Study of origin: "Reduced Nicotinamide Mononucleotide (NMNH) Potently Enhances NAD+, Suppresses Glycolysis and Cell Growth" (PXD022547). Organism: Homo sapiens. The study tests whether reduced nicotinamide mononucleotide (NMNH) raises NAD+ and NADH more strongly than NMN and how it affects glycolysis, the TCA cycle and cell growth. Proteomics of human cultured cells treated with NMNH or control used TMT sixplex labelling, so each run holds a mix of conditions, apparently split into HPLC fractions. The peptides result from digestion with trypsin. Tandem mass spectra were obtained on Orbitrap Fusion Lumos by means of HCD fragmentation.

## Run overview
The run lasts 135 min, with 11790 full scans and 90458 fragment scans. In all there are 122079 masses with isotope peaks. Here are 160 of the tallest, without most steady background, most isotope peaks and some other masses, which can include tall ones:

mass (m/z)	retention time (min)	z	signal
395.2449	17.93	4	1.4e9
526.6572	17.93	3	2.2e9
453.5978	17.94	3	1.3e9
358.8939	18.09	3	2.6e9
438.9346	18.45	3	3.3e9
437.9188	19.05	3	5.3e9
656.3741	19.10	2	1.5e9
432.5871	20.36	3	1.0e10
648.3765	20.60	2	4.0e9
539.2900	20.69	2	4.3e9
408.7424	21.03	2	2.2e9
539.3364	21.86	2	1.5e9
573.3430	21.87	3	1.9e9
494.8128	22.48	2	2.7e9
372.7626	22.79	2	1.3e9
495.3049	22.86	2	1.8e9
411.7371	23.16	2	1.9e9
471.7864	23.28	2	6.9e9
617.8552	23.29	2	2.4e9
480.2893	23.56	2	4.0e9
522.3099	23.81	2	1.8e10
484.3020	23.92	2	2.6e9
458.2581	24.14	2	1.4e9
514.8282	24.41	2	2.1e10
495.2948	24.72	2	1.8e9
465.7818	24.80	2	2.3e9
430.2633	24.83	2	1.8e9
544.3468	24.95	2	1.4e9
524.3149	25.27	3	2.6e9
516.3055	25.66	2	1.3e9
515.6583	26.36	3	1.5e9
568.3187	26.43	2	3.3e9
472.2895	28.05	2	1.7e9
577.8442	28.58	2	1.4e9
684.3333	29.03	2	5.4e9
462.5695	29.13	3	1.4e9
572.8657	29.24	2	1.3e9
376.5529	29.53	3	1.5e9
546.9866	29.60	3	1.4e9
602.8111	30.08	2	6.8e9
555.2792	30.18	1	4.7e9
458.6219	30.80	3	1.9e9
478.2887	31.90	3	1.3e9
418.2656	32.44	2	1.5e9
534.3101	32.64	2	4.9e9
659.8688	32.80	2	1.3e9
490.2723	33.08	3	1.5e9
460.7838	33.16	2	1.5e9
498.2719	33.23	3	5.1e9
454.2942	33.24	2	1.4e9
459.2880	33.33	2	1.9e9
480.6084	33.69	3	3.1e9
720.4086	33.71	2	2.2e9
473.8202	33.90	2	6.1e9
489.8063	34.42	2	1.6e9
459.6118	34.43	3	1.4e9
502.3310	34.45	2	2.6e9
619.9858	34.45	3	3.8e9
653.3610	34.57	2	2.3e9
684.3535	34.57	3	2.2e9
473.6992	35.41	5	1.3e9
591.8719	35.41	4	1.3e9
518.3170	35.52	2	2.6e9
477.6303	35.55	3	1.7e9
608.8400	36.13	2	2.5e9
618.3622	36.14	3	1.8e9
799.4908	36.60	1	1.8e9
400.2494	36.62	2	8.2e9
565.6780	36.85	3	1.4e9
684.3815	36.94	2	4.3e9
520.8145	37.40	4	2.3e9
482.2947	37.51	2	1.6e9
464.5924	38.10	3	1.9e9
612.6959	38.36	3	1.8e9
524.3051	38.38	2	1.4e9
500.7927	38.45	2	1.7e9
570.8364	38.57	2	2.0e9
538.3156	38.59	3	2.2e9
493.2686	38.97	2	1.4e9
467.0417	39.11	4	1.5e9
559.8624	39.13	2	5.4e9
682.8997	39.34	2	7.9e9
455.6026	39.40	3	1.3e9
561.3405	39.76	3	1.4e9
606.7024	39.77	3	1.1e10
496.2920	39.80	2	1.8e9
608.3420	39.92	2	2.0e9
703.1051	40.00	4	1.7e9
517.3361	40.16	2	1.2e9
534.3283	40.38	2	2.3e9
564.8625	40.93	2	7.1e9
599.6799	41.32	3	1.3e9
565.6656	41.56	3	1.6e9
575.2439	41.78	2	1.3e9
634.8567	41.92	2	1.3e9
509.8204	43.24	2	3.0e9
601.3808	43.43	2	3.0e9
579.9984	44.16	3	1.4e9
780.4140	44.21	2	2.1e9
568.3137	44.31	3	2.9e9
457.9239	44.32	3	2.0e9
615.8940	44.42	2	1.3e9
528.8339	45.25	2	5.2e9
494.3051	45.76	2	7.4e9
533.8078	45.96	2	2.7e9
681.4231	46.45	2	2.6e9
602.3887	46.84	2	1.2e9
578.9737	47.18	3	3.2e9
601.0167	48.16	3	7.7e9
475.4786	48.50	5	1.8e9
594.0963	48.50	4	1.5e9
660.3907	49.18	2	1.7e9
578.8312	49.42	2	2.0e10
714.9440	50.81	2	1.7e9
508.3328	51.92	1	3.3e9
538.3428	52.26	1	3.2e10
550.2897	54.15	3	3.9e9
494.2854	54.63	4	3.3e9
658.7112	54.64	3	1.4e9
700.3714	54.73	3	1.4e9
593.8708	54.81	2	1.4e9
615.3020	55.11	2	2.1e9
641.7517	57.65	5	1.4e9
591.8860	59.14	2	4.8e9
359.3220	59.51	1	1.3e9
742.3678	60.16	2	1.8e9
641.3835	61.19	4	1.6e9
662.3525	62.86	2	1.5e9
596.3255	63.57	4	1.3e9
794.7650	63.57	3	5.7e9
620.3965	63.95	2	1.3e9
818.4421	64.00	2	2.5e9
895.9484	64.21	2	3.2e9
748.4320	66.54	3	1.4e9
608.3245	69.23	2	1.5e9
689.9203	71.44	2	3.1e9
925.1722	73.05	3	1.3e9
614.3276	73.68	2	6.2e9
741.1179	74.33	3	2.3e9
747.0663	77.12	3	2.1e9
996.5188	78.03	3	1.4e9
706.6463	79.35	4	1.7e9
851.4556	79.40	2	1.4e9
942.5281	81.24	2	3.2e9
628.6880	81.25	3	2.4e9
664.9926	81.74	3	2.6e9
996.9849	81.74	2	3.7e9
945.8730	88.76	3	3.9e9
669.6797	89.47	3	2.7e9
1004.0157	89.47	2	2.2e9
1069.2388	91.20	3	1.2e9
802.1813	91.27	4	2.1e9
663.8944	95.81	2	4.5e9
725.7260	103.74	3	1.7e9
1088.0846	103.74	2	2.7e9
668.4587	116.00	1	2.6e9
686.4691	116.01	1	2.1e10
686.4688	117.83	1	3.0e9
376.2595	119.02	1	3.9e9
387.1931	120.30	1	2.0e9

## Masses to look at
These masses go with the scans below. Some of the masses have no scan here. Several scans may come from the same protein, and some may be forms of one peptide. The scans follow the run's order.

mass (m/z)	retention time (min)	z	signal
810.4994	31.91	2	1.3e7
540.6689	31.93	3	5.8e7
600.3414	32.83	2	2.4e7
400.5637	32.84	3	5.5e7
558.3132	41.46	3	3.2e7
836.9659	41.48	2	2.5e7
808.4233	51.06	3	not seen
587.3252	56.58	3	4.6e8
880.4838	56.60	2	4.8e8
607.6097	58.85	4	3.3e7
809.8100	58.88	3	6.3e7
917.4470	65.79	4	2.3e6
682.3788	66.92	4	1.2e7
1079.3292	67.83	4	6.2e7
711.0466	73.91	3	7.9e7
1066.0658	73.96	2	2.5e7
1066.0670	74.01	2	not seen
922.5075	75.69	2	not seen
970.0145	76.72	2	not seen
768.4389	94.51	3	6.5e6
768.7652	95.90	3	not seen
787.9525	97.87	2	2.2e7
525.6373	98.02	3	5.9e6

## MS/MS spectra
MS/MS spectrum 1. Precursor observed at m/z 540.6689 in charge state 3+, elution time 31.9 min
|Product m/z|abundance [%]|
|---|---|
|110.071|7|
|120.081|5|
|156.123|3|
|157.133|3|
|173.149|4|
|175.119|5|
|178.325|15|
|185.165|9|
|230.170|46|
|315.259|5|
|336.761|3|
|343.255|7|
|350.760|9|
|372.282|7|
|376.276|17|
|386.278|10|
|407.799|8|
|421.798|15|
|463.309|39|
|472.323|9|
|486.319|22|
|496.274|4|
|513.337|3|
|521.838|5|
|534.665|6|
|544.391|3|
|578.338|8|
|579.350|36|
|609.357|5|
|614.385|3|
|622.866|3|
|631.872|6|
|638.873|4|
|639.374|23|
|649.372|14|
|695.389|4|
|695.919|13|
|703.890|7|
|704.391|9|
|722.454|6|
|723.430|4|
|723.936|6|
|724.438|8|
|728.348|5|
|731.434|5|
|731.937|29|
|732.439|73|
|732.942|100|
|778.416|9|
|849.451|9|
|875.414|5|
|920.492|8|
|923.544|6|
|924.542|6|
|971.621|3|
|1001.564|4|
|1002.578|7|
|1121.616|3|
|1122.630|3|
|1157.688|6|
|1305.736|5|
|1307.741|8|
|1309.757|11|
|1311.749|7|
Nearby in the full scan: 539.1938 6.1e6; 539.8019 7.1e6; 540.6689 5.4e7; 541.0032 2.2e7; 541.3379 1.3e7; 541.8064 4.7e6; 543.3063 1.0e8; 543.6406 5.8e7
Explained peaks: whole tag 230.17, a1 315.26, b1 343.26, b2^2 350.76, y1 376.28, b3^2 386.28, b4^2 421.80, y2 463.31, b5^2 486.32, b6^2 521.84, precursor-H2O^3 534.67, y3 578.34, b7^2 579.35, b8^2 622.87, y8^2 639.37, y4 649.37, y5 778.42, y6 849.45, y7 920.49, b7 1157.69
Best hit: [TMT6plex]-LK[TMT6plex]AAEADSK[TMT6plex]
Estimated probability: 0.99
Protein: Metastasis-associated protein MTA2 (MTA2, O94776)

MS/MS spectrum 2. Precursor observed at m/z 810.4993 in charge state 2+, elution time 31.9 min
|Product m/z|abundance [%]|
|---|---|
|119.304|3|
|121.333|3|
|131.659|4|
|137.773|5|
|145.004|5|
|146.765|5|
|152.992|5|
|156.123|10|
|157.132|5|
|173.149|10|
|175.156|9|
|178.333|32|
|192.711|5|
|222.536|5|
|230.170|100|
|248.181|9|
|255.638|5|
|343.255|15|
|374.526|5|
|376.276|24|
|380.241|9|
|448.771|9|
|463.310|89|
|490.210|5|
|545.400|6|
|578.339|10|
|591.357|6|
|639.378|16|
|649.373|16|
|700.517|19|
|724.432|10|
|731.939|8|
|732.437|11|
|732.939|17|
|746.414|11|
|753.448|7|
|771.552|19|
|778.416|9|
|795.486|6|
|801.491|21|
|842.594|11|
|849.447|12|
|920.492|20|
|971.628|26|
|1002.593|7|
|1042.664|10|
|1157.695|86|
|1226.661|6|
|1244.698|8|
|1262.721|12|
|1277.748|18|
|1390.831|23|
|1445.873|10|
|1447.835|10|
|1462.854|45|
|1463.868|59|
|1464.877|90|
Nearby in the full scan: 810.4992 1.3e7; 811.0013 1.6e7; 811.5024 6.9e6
The same neutral mass as scan 1, at another charge and at about the same time. Shared peaks include scan 1's y1, y2, y3, y4, y5, y6, y7 and y8^2.
Explained peaks: whole tag 230.17, b1 343.26, y1 376.28, y2 463.31, y3 578.34, y8^2 639.38, y4 649.37, b2 700.52, b3 771.55, y5 778.42, precursor-H2O^2 801.49, b4 842.59, y6 849.45, y7 920.49, b5 971.63, b6 1042.66, b7 1157.70, y8 1277.75
Best hit: [TMT6plex]-LK[TMT6plex]AAEADSK[TMT6plex]
Estimated probability: 0.99
Protein: Metastasis-associated protein MTA2 (MTA2, O94776)

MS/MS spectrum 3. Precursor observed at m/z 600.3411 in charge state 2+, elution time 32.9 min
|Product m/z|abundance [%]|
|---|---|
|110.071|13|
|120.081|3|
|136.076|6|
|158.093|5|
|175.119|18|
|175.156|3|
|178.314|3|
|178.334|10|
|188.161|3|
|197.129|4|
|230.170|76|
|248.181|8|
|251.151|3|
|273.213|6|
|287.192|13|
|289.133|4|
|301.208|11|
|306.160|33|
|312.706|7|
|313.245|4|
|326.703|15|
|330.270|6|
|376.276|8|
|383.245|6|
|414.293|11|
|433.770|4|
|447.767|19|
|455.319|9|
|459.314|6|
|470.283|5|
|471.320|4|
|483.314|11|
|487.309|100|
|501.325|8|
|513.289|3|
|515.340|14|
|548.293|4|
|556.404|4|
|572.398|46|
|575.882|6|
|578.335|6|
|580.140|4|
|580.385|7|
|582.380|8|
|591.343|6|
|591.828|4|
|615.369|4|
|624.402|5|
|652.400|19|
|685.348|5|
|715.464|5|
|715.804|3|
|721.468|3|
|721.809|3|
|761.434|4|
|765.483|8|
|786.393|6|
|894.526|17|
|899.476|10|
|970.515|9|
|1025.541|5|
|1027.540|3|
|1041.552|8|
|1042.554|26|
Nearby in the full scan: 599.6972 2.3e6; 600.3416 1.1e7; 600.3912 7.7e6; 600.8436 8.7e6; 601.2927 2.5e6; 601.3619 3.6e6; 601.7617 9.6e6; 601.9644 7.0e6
Explained peaks: immonium H 110.07, y1-NH3 158.09, y1 175.12, whole tag 230.17, a1 273.21, y2-NH3 289.13, b1 301.21, y2 306.16, b4^2 326.70, b5^2 383.25, b2 414.29, b6^2 447.77, b7^2 513.29, b3 515.34, y4 548.29, precursor-H2O^2 591.34, precursor-NH3^2 591.83, a4 624.40, b4 652.40, y5 685.35, b5 765.48, y6 786.39, b6 894.53, y7 899.48
Best hit: [TMT6plex]-ALTHLEMR
Estimated probability: 0.99
Protein: Metastasis-associated protein MTA2 (MTA2, O94776)

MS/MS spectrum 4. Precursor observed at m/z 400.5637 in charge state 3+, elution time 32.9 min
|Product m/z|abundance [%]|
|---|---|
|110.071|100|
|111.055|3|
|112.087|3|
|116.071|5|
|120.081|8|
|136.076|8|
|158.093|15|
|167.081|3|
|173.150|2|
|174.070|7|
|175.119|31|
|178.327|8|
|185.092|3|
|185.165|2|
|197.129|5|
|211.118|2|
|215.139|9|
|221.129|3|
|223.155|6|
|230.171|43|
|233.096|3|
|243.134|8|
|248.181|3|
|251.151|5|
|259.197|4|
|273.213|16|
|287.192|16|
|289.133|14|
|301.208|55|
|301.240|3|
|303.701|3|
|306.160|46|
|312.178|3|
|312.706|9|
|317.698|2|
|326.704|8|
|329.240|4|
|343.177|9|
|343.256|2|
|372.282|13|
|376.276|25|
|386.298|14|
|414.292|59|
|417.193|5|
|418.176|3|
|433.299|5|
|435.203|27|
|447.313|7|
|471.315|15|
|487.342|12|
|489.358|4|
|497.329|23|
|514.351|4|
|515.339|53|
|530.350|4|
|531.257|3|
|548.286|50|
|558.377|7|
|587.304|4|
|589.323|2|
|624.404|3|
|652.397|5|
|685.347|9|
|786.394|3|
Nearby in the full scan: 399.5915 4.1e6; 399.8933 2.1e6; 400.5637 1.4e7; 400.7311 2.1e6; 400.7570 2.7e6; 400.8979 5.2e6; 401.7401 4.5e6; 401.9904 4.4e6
Same neutral mass as scan 3, in a different charge state and at about the same time. The peaks in common include scan 3's b3, b4, b4^2, y1, y2, y4, y5 and y6.
Explained peaks: immonium H 110.07, immonium R-NH3 112.09, y1-NH3 158.09, y1 175.12, internal LT-H2O 197.13, internal LT 215.14, internal HL-CO 223.16, whole tag 230.17, internal LE 243.13, internal HL 251.15, a1 273.21, y2-NH3 289.13, b1 301.21, y2 306.16, b4-H2O^2 317.70, b4^2 326.70, y5^2 343.18, a2 386.30, b2 414.29, y3-H2O 417.19, y3-NH3 418.18, y3 435.20, a3 487.34, b3-H2O 497.33, b3 515.34, y4-NH3 531.26, y4 548.29, a4 624.40, b4 652.40, y5 685.35, y6 786.39
Best hit: [TMT6plex]-ALTHLEMR
Estimated probability: 0.99
Protein: Metastasis-associated protein MTA2 (MTA2, O94776)

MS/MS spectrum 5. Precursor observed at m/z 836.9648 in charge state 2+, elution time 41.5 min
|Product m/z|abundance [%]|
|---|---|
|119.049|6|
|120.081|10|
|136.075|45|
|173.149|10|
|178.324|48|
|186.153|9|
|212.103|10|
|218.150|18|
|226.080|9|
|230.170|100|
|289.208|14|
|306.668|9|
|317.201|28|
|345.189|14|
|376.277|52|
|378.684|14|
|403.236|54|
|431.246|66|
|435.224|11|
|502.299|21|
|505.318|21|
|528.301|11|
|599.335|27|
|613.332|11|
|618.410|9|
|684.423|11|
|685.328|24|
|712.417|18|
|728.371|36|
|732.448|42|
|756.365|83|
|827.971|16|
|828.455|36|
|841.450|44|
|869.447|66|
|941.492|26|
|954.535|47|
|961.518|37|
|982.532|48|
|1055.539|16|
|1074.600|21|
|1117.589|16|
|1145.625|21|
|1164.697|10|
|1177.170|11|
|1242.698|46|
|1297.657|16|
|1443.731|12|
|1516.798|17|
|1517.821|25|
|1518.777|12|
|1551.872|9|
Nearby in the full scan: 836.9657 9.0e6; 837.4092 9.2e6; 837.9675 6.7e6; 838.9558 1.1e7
Explained peaks: whole tag 230.17, a1 289.21, b1 317.20, y1 376.28, b2 431.25, y2 505.32, b3 528.30, b4 599.34, y9-NH3^2 613.33, y3 618.41, a5 684.42, b5 712.42, y4 732.45, precursor-H2O^2 827.97, precursor-NH3^2 828.46, b7 941.49, y6 961.52, b8 1055.54, y7 1074.60, y8 1145.63, y9 1242.70, b10 1297.66
Best hit: [TMT6plex]-SNPALNDNLEK[TMT6plex]
Estimated probability: 0.99
Protein: Chloride intracellular channel protein 1 (CLIC1, O00299)

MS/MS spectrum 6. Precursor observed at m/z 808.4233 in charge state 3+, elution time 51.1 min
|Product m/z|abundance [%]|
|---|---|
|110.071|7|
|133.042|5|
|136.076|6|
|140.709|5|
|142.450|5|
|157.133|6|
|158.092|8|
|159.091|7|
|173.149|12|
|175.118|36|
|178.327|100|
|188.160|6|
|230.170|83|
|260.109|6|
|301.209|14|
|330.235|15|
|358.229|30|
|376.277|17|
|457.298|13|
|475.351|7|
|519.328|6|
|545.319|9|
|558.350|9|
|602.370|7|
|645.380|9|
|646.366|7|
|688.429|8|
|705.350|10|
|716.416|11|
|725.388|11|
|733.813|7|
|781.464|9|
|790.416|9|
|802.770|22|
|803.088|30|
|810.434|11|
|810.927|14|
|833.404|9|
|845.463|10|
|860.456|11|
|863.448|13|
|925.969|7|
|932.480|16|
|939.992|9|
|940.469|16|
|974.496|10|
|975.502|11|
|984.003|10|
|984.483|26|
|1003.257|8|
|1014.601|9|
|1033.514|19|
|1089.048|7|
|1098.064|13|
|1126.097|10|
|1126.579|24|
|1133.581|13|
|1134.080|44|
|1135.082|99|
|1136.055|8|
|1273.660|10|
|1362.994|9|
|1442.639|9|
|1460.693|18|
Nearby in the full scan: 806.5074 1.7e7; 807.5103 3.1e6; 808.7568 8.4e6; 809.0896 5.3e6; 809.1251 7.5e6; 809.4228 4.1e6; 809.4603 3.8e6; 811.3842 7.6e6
Explained peaks: immonium C(cam) 133.04, y1-NH3 158.09, immonium W 159.09, y1 175.12, whole tag 230.17, a1 330.24, b1 358.23, b2 457.30, y4 545.32, b3 558.35, b4 645.38, y5 705.35, b5 716.42, y9^2 725.39, b10^2 810.43, b6 845.46, y7 932.48, b12^2 939.99, b7 974.50, b7 isotope 975.50, y14^2 984.00, y15^2 1033.51
Best hit: [TMT6plex]-QVTSAEEC[Carbamidomethyl]K[TMT6plex]QVC[Carbamidomethyl]WALR
Estimated probability: 0.99
Protein: Transportin-3 (TNPO3, Q9Y5L0)

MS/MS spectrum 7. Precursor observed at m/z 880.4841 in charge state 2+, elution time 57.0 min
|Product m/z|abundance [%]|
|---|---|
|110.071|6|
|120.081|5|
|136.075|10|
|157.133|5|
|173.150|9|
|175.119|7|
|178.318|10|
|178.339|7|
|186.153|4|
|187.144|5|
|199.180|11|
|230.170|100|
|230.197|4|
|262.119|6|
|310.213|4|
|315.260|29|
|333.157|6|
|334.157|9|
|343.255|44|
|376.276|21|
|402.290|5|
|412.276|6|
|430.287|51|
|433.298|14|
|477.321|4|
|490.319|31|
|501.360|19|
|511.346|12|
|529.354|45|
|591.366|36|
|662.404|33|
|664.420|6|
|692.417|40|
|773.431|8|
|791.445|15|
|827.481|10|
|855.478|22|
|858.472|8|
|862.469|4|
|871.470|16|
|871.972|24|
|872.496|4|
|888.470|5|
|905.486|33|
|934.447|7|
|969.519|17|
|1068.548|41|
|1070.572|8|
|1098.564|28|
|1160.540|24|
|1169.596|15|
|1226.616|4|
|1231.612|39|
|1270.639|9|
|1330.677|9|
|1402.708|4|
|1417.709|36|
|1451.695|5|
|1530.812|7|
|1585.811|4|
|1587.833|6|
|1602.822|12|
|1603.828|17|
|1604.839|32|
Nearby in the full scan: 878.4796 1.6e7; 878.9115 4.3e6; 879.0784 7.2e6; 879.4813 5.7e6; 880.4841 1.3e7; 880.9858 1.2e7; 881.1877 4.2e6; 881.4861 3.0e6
Explained peaks: immonium Y 136.08, whole tag 230.17, a1 315.26, b1 343.26, y1 376.28, a2 402.29, b2-H2O 412.28, b2 430.29, y2 433.30, y3 490.32, a3 501.36, b3-H2O 511.35, b3 529.35, y4 591.37, y5 662.40, a4 664.42, b4 692.42, y6-H2O 773.43, y6 791.45, a5 827.48, b5 855.48, precursor-H2O^2 871.47, precursor-NH3^2 871.97, y7-NH3 888.47, y7 905.49, b6 969.52, y8 1068.55, a7 1070.57, b7 1098.56, b8 1169.60, y9 1231.61, b9 1270.64, y10 1330.68, y11 1417.71
Best hit: [TMT6plex]-ISVYYNEATGGK[TMT6plex]
Estimated probability: 0.99
Protein: Tubulin beta chain (TUBB, P07437)

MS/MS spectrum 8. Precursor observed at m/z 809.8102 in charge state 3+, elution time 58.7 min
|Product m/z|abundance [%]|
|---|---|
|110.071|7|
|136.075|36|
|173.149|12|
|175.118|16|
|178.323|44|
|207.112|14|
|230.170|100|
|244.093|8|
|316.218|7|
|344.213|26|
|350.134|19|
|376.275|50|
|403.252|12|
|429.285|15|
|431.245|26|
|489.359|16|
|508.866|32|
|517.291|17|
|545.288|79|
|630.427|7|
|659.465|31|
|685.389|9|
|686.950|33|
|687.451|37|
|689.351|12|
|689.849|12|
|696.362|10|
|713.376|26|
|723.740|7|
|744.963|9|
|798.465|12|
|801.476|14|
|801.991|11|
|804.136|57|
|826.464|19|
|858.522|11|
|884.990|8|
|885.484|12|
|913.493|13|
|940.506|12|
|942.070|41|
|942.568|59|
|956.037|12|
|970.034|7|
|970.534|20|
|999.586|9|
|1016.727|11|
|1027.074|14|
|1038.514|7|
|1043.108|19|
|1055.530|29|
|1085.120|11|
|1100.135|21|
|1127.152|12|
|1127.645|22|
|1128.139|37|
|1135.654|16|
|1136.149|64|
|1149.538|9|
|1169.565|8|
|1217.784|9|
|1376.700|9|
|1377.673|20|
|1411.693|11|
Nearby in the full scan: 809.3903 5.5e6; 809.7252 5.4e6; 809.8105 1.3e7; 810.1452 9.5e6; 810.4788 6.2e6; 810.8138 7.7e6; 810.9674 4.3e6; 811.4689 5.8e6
Explained peaks: whole tag 230.17, a1 316.22, b1 344.21, y1 376.28, a2 403.25, b2 431.25, y2 489.36, y5^2 508.87, a3 517.29, b3 545.29, y4 659.47, y8^2 686.95, y8^2 isotope 687.45, b5 713.38, a6 798.47, precursor-NH3^3 804.14, b6 826.46, b12^2 884.99, b12^2 isotope 885.48, b13^2 913.49, b7 940.51, y13^2 942.07, y13^2 isotope 942.57, b14^2 970.03, y5 1016.73, b8-NH3 1038.51, b8 1055.53, b9 1169.57, b11 1411.69
Best hit: [TMT6plex]-NSNPALNDNLEK[TMT6plex]GLLK[TMT6plex]
Estimated probability: 0.99
Protein: Chloride intracellular channel protein 1 (CLIC1, O00299)

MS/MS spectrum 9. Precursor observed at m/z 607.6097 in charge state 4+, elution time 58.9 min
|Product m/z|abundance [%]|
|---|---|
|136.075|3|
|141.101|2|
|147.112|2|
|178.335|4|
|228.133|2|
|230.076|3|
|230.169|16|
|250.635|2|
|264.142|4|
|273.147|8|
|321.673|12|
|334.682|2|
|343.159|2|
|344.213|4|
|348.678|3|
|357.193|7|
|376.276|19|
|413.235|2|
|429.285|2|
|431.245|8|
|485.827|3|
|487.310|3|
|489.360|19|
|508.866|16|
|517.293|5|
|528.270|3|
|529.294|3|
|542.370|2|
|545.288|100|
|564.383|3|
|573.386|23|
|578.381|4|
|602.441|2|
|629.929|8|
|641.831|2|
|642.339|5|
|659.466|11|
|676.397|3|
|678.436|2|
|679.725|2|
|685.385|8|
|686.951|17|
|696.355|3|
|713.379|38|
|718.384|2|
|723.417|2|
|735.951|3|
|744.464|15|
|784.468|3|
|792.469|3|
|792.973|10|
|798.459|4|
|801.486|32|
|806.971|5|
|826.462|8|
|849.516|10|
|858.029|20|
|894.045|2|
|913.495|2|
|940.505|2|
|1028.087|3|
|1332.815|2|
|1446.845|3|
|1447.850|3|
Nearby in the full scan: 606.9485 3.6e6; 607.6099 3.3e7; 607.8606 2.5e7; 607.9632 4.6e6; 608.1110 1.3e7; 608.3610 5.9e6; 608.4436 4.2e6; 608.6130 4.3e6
Same neutral mass as scan 8, at another charge and at about the same time. The peaks in common include that scan's b6, b7, b13^2, y1, y2, y4, y5^2 and y8^2.
Explained peaks: internal LN 228.13, internal ND 230.08, whole tag 230.17, internal LND 343.16, b1 344.21, y1 376.28, b2-H2O 413.24, b2 431.25, internal EK[TMT6plex] 487.31, y2 489.36, y5^2 508.87, a3 517.29, b3 545.29, y6-H2O^2 564.38, y6^2 573.39, y3 602.44, y7^2 629.93, b4 642.34, y4 659.47, y8-NH3^2 678.44, a5 685.39, y8^2 686.95, b5-NH3 696.36, b5 713.38, y9-NH3^2 735.95, y9^2 744.46, y10-NH3^2 792.97, y10^2 801.49, b6 826.46, y11-NH3^2 849.52, y11^2 858.03, b13^2 913.50, b7 940.51
Best hit: [TMT6plex]-NSNPALNDNLEK[TMT6plex]GLLK[TMT6plex]
Estimated probability: 0.99
Protein: Chloride intracellular channel protein 1 (CLIC1, O00299)

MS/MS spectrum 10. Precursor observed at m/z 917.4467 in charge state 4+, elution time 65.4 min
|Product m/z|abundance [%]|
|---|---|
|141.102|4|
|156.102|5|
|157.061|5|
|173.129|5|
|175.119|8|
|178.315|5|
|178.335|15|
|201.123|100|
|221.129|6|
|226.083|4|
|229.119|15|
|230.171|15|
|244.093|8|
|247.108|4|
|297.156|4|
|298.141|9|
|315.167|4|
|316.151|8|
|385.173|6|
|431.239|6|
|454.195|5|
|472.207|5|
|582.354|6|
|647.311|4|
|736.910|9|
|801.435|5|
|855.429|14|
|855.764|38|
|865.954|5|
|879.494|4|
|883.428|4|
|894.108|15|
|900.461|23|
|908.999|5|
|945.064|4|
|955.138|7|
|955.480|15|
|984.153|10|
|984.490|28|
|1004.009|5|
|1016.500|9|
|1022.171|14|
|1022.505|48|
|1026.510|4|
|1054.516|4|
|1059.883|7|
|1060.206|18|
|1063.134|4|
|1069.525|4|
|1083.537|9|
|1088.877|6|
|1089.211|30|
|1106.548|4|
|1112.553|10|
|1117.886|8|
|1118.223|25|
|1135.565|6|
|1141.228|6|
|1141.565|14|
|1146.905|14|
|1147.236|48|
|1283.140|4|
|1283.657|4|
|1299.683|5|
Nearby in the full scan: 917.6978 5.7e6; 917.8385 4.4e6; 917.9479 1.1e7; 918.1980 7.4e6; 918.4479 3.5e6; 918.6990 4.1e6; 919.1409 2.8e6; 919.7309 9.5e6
Explained peaks: y1 175.12, a2 201.12, b2 229.12, whole tag 230.17, internal SLN-H2O 297.16, b3-H2O 298.14, internal SLN 315.17, b3 316.15, b4-H2O 385.17, y3 431.24, b5-H2O 472.21, y5 647.31, y11^2 736.91, y12^2 801.44, y20^3 855.43, y20^3 isotope 855.76, y13^2 865.95, y8-NH3 883.43, y8 900.46, y23^3 955.14, b24^3 955.48, y24^3 984.15, y24^3 isotope 984.49, y15^2 1004.01, y25^3 1022.17, y25^3 isotope 1022.51, y26^3 1059.88, y27^3 1088.88, y28^3 1117.89, y28^3 isotope 1118.22, y29^3 1146.91, y29^3 isotope 1147.24
Best hit: DISSSLNSLADSNAREFEEESK[TMT6plex]QPGVSEQQR
Estimated probability: 0.99
Protein: Metastasis-associated protein MTA2 (MTA2, O94776)

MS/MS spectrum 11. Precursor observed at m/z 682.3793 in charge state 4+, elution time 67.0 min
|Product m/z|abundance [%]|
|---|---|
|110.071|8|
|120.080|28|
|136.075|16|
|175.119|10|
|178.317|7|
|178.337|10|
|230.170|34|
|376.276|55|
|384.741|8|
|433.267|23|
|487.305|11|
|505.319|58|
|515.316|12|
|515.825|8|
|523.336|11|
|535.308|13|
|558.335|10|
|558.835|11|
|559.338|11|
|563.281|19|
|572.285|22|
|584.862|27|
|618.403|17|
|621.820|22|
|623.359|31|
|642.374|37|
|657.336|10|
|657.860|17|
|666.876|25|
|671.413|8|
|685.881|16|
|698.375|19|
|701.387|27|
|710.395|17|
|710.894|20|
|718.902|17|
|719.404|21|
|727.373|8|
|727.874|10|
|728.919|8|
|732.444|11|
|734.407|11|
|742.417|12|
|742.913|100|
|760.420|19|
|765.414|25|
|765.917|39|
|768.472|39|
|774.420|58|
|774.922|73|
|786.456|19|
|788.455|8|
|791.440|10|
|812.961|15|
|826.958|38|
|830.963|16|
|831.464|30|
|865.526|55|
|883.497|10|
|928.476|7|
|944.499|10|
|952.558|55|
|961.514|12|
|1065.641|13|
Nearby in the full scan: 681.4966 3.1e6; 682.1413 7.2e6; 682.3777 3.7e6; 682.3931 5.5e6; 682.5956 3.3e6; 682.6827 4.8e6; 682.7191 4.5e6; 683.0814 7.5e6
Relative to scan 5, the neutral mass is about 1053.57 Da heavier. Recurring here: that scan's y1, y2, y3, y4 and y6.
Explained peaks: immonium F 120.08, immonium Y 136.08, whole tag 230.17, y1 376.28, y2-H2O 487.31, y2 505.32, b3 535.31, b6^2 584.86, y3 618.40, b7^2 642.37, b4 698.38, y4 732.44, b9-NH3^2 734.41, b9^2 742.91, b10^2 791.44, b11^2 826.96, b12^2 883.50, y6-NH3 944.50, y6 961.51
Best hit: [TMT6plex]-FSAYIK[TMT6plex]N[Deamidated]SNPALNDNLEK[TMT6plex]
Estimated probability: 0.95
Protein: Chloride intracellular channel protein 1 (CLIC1, O00299)

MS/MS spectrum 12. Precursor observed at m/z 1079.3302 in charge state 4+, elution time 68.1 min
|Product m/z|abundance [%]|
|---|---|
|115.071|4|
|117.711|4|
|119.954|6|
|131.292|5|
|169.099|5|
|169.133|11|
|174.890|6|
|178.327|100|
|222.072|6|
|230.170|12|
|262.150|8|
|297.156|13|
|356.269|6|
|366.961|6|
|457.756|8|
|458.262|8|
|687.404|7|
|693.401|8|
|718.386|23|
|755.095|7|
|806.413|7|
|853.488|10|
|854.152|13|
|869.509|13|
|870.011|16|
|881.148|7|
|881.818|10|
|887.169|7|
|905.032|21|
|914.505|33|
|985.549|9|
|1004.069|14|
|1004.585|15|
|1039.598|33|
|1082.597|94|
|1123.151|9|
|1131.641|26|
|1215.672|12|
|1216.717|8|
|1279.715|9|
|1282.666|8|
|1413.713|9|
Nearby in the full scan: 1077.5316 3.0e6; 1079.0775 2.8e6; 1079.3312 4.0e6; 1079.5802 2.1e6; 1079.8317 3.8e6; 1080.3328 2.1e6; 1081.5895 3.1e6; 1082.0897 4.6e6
Explained peaks: no assignments
Best hit: unknown

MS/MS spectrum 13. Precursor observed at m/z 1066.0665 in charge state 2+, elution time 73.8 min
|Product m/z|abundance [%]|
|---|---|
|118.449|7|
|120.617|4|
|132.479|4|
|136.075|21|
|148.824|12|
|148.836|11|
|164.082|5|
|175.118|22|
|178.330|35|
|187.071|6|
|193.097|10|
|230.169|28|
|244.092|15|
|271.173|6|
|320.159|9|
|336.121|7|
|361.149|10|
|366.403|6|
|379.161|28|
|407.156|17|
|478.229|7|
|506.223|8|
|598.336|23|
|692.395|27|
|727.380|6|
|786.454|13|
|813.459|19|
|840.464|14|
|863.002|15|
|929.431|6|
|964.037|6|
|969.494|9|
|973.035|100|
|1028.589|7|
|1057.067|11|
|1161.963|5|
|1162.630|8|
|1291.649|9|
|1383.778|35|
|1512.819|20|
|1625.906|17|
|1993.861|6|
Explained peaks: immonium Y 136.08, y1 175.12, b2 187.07, whole tag 230.17, b3 244.09, y2-NH3 271.17, internal GYV 320.16, internal DGY 336.12, a4 379.16, b4 407.16, a5 478.23, b5 506.22, y4 598.34, y9^2 692.40, y5 727.38, y11^2 813.46, y6 840.46, y12^2 863.00, y14-H2O^2 964.04, y7 969.49, y14^2 973.04, precursor-H2O^2 1057.07, b9 1162.63, y9 1383.78, y10 1512.82, y11 1625.91
Best hit: ADGYVLEGK[TMT6plex]ELEFYLR
Estimated probability: 0.99
Protein: Small ribosomal subunit protein eS8 (RPS8, P62241)

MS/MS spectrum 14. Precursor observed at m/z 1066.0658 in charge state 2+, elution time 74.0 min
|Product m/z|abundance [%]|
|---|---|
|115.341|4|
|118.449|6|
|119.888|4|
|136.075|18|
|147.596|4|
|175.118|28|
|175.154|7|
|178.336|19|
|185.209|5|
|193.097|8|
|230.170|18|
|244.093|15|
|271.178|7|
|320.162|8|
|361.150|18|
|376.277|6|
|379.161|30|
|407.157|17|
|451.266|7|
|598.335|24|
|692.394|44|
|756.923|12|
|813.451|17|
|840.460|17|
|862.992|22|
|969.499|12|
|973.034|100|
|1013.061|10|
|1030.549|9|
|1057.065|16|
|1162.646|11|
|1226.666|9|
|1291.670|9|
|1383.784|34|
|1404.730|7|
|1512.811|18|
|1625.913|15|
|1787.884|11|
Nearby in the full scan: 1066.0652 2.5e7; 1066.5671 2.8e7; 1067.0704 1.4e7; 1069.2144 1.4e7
The same precursor as scan 13 and at about the same time. Shared peaks include that scan's y7, y9, y9^2, y10, y11, y11^2, y12^2 and y14^2.
Explained peaks: immonium Y 136.08, y1 175.12, whole tag 230.17, b3 244.09, y2-NH3 271.18, internal GYV 320.16, a4 379.16, b4 407.16, y3 451.27, y4 598.34, y9^2 692.39, y10^2 756.92, y11^2 813.45, y6 840.46, y12^2 862.99, y7 969.50, y14^2 973.03, y15^2 1030.55, precursor-H2O^2 1057.07, b10 1291.67, y9 1383.78, y10 1512.81, y11 1625.91
Best hit: ADGYVLEGK[TMT6plex]ELEFYLR
Estimated probability: 0.99
Protein: Small ribosomal subunit protein eS8 (RPS8, P62241)

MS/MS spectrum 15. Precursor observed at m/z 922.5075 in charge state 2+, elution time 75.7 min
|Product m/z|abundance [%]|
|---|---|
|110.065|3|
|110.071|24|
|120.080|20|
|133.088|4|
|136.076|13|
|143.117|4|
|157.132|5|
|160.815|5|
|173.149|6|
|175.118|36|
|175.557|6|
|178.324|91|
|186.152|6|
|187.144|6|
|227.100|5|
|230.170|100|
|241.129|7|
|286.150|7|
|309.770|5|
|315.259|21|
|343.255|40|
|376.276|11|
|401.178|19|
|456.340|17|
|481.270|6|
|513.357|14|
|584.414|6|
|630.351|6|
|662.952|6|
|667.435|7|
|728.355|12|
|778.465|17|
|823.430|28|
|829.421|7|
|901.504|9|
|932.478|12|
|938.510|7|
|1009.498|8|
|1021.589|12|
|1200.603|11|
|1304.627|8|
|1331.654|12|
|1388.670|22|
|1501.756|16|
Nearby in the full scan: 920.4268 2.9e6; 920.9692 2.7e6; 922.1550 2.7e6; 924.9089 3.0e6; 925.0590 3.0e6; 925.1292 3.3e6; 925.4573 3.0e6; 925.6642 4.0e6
Explained peaks: immonium F 120.08, y1 175.12, whole tag 230.17, y2-H2O 286.15, a1 315.26, b1 343.26, b2 456.34, b3 513.36, b5 667.44, y7 823.43, y9 1009.50, b9 1021.59, y13 1331.65, y14 1388.67, y15 1501.76
Best hit: [TMT6plex]-LLGPGPAADFSVSVER
Estimated probability: 0.90
Protein: Alpha-N-acetylglucosaminidase (NAGLU, P54802)

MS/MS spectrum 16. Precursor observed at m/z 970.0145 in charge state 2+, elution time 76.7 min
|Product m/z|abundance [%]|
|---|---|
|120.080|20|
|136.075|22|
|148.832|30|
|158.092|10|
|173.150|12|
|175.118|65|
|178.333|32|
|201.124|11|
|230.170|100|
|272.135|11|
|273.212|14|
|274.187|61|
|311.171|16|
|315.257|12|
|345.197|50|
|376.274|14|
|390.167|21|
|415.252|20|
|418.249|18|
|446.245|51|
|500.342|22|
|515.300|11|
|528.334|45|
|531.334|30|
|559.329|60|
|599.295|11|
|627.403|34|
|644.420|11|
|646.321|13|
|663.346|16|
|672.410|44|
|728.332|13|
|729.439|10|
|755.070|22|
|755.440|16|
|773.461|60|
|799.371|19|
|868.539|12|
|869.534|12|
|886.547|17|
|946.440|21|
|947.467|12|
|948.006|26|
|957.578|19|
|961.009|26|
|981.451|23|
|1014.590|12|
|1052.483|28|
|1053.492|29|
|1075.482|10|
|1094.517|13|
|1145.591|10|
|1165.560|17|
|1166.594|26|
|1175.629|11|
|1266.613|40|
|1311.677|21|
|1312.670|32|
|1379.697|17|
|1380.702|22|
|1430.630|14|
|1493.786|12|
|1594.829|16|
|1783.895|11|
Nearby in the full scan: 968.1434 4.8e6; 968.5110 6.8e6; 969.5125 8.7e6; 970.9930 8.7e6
Explained peaks: no assignments
Best hit: unassigned
Several fragments fit a peptide of similar m/z: [TMT6plex]-DTLLTLAGC[Carbamidomethyl]TPYEVR (2+, m/z 969.51): y1 175.12, y2 274.19, b2 446.25, b3 559.33, y5 663.35, b4 672.41, b5 773.46, b6 886.55, b7 957.58, y8 981.45, y9 1052.48, y10 1165.56, y11 1266.61, y12 1379.70

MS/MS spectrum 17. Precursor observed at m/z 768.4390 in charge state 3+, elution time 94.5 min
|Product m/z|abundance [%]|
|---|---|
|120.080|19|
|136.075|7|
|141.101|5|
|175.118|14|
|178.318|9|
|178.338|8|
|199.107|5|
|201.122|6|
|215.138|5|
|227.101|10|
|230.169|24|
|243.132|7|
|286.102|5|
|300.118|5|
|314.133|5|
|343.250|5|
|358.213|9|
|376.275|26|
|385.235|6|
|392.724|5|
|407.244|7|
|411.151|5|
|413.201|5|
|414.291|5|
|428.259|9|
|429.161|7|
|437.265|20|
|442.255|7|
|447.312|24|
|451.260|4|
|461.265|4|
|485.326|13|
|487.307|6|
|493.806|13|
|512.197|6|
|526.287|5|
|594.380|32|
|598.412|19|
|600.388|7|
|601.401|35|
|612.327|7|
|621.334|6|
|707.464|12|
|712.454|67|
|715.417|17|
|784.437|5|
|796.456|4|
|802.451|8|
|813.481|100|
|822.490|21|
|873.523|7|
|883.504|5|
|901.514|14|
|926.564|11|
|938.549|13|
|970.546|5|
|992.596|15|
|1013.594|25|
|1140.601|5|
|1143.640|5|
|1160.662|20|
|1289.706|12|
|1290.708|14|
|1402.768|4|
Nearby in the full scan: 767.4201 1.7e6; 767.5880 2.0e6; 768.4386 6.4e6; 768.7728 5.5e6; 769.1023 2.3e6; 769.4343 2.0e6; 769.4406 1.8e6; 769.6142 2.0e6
Explained peaks: immonium F 120.08, whole tag 230.17, internal PES 314.13, b1 343.25, y1 376.28, b2 414.29, y2 447.31, b3 485.33, y3 594.38, b4 598.41, y4 707.46, b5 712.45, y5 822.49, b7 938.55, y7 992.60
Best hit: [TMT6plex]-LAALNPESNTAGLDIFAK[TMT6plex]
Estimated probability: 0.99
Protein: Chloride intracellular channel protein 1 (CLIC1, O00299)

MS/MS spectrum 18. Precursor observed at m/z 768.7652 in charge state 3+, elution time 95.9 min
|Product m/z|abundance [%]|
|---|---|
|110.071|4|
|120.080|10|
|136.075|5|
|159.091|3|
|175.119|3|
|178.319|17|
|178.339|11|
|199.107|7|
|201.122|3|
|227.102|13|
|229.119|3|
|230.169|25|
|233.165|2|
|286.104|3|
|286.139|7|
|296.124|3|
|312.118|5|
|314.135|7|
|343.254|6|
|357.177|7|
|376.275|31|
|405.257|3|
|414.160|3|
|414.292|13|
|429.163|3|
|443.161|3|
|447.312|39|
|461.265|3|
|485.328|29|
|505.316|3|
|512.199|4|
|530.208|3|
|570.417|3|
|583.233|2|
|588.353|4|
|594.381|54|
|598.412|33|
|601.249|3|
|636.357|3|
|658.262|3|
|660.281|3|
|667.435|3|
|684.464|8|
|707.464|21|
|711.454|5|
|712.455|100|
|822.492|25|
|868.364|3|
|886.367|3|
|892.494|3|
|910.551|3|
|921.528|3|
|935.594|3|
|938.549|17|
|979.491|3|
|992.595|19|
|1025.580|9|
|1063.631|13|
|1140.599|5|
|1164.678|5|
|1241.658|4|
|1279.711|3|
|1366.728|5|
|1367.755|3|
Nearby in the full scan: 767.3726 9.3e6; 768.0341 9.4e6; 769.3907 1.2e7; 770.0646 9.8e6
Against scan 17, this peptide measures about 0.98 Da heavier. Recurring here: scan 17's b5, b7, y1, y2, y3, y4, y5 and y7.
Explained peaks: immonium F 120.08, internal PE-CO 199.11, internal LD-CO 201.12, internal PE 227.10, internal LD 229.12, whole tag 230.17, internal GLD 286.14, internal PES-H2O 296.12, internal PES 314.14, b1 343.25, internal AGLD 357.18, y1 376.28, b2 414.29, internal PESN[Deamidated] 429.16, y2 447.31, b3 485.33, internal PESN[Deamidated]T 530.21, a4 570.42, y3 594.38, b4 598.41, internal PESN[Deamidated]TA 601.25, a5 684.46, y4 707.46, b5 712.46, y5 822.49, a7 910.55, b7-NH3 921.53, b7 938.55, y7 992.60, b8 1025.58, y8 1063.63, b9 1140.60, y9 1164.68, b10 1241.66, y10 1279.71, y11 1366.73
Best hit: [TMT6plex]-LAALNPESN[Deamidated]TAGLDIFAK[TMT6plex]
Estimated probability: 0.99
Protein: Chloride intracellular channel protein 1 (CLIC1, O00299)

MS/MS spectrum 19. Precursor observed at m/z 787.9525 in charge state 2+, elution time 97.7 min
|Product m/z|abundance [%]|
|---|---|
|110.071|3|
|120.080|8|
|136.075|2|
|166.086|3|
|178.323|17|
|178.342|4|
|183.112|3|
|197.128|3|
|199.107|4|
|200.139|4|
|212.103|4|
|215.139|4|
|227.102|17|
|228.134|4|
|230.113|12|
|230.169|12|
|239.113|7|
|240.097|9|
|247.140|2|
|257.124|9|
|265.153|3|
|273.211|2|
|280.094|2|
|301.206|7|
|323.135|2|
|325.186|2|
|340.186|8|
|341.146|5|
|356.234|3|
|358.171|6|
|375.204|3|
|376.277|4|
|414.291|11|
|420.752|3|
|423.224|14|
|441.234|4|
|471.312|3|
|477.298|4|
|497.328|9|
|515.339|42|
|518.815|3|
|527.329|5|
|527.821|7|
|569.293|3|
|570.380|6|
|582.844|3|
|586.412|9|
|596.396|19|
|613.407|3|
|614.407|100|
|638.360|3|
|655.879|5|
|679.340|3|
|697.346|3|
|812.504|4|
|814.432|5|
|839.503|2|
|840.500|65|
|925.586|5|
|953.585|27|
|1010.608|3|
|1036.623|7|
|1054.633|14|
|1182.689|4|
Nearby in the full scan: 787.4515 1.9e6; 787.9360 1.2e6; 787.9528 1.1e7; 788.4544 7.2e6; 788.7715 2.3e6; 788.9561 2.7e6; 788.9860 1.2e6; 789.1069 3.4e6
Explained peaks: immonium F 120.08, y1 166.09, internal VP 197.13, internal PE-CO 199.11, internal QV-CO 200.14, internal TQ-H2O 212.10, internal LT 215.14, internal PE 227.10, internal QV 228.13, internal TQ 230.11, whole tag 230.17, internal QQ 257.12, y2 265.15, a1 273.21, b1 301.21, internal PEL 340.19, internal TQQ 358.17, y3-H2O 375.20, b2 414.29, internal PELT 441.23, b3-H2O 497.33, b3 515.34, internal PELTQ 569.29, a4 586.41, b4-H2O 596.40, b4 614.41, internal PELTQQ 697.35, a6 812.50, b6 840.50, a7 925.59, b7 953.59, b8-H2O 1036.62, b8 1054.63, b9 1182.69
Best hit: [TMT6plex]-ALTVPELTQQVF
Estimated probability: 0.99
Protein: Tubulin beta chain (TUBB, P07437)

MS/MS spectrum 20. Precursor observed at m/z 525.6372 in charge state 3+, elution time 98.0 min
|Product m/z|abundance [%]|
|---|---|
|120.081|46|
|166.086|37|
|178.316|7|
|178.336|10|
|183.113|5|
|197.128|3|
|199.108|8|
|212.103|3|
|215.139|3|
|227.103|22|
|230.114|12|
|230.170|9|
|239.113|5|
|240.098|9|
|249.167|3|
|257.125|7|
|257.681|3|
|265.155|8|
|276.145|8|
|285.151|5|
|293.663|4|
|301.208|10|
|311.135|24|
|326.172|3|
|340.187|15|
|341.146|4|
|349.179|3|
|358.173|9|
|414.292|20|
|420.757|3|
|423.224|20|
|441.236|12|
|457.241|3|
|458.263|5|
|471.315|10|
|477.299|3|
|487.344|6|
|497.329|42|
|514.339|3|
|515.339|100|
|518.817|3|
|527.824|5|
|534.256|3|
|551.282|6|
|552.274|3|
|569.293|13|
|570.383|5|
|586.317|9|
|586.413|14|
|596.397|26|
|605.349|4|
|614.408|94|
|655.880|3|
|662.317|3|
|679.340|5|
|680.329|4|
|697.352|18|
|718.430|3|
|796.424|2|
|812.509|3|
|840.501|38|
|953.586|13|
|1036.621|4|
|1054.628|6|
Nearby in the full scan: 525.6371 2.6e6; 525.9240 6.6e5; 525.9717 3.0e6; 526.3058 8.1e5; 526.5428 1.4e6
Same neutral mass as scan 19, at another charge and at about the same time. The peaks in common include scan 19's b2, b3, b4, b6, b7, b8, y1 and y2.
Explained peaks: immonium F 120.08, y1 166.09, internal VP 197.13, internal PE-CO 199.11, internal TQ-H2O 212.10, internal LT 215.14, internal PE 227.10, internal TQ 230.11, whole tag 230.17, internal QQ 257.13, y2 265.16, b1 301.21, internal VPE 326.17, internal PEL 340.19, internal TQQ 358.17, b2 414.29, internal PELT 441.24, internal TQQV 457.24, a3 487.34, b3-H2O 497.33, b3 515.34, internal PELTQ 569.29, a4 586.41, b4-H2O 596.40, b4 614.41, internal PELTQQ 697.35, a6 812.51, b6 840.50, b7 953.59, b8-H2O 1036.62, b8 1054.63
Best hit: [TMT6plex]-ALTVPELTQQVF
Estimated probability: 0.99
Protein: Tubulin beta chain (TUBB, P07437)

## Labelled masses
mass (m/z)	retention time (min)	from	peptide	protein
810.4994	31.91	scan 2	[TMT6plex]-LK[TMT6plex]AAEADSK[TMT6plex]	MTA2
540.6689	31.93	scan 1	[TMT6plex]-LK[TMT6plex]AAEADSK[TMT6plex]	MTA2
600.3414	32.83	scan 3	[TMT6plex]-ALTHLEMR	MTA2
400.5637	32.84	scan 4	[TMT6plex]-ALTHLEMR	MTA2
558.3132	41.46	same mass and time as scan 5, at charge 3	[TMT6plex]-SNPALNDNLEK[TMT6plex]	CLIC1
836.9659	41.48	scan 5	[TMT6plex]-SNPALNDNLEK[TMT6plex]	CLIC1
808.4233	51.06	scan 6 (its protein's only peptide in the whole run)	[TMT6plex]-QVTSAEEC[Carbamidomethyl]K[TMT6plex]QVC[Carbamidomethyl]WALR	TNPO3 (rests on one peptide)
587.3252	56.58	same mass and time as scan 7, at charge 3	[TMT6plex]-ISVYYNEATGGK[TMT6plex]	TUBB
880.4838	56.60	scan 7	[TMT6plex]-ISVYYNEATGGK[TMT6plex]	TUBB
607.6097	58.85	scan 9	[TMT6plex]-NSNPALNDNLEK[TMT6plex]GLLK[TMT6plex]	CLIC1
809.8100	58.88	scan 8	[TMT6plex]-NSNPALNDNLEK[TMT6plex]GLLK[TMT6plex]	CLIC1
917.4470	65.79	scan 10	DISSSLNSLADSNAREFEEESK[TMT6plex]QPGVSEQQR	MTA2
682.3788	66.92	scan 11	[TMT6plex]-FSAYIK[TMT6plex]N[Deamidated]SNPALNDNLEK[TMT6plex]	CLIC1
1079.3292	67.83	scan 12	not assigned	-
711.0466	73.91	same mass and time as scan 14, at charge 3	ADGYVLEGK[TMT6plex]ELEFYLR	RPS8
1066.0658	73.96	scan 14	ADGYVLEGK[TMT6plex]ELEFYLR	RPS8
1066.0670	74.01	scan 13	ADGYVLEGK[TMT6plex]ELEFYLR	RPS8
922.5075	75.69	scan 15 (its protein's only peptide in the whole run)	[TMT6plex]-LLGPGPAADFSVSVER	NAGLU (rests on one peptide)
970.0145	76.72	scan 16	not assigned	-
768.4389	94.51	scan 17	[TMT6plex]-LAALNPESNTAGLDIFAK[TMT6plex]	CLIC1
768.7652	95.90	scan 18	[TMT6plex]-LAALNPESN[Deamidated]TAGLDIFAK[TMT6plex]	CLIC1
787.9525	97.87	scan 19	[TMT6plex]-ALTVPELTQQVF	TUBB
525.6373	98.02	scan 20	[TMT6plex]-ALTVPELTQQVF	TUBB

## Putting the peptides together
- Scans 1, 2, 3, 4 and 10: 3 peptides of Metastasis-associated protein MTA2 (MTA2, O94776). These scans cover residues 50-80, 322-330 and 619-626 of its 668 residues.
- Scans 5, 8, 9, 11, 17 and 18: 4 peptides of Chloride intracellular channel protein 1 (CLIC1, O00299). These scans cover residues 96-135 of its 241 residues.
- Scans 7, 19 and 20: 2 peptides of Tubulin beta chain (TUBB, P07437). These scans cover residues 47-58 and 283-294 of its 444 residues.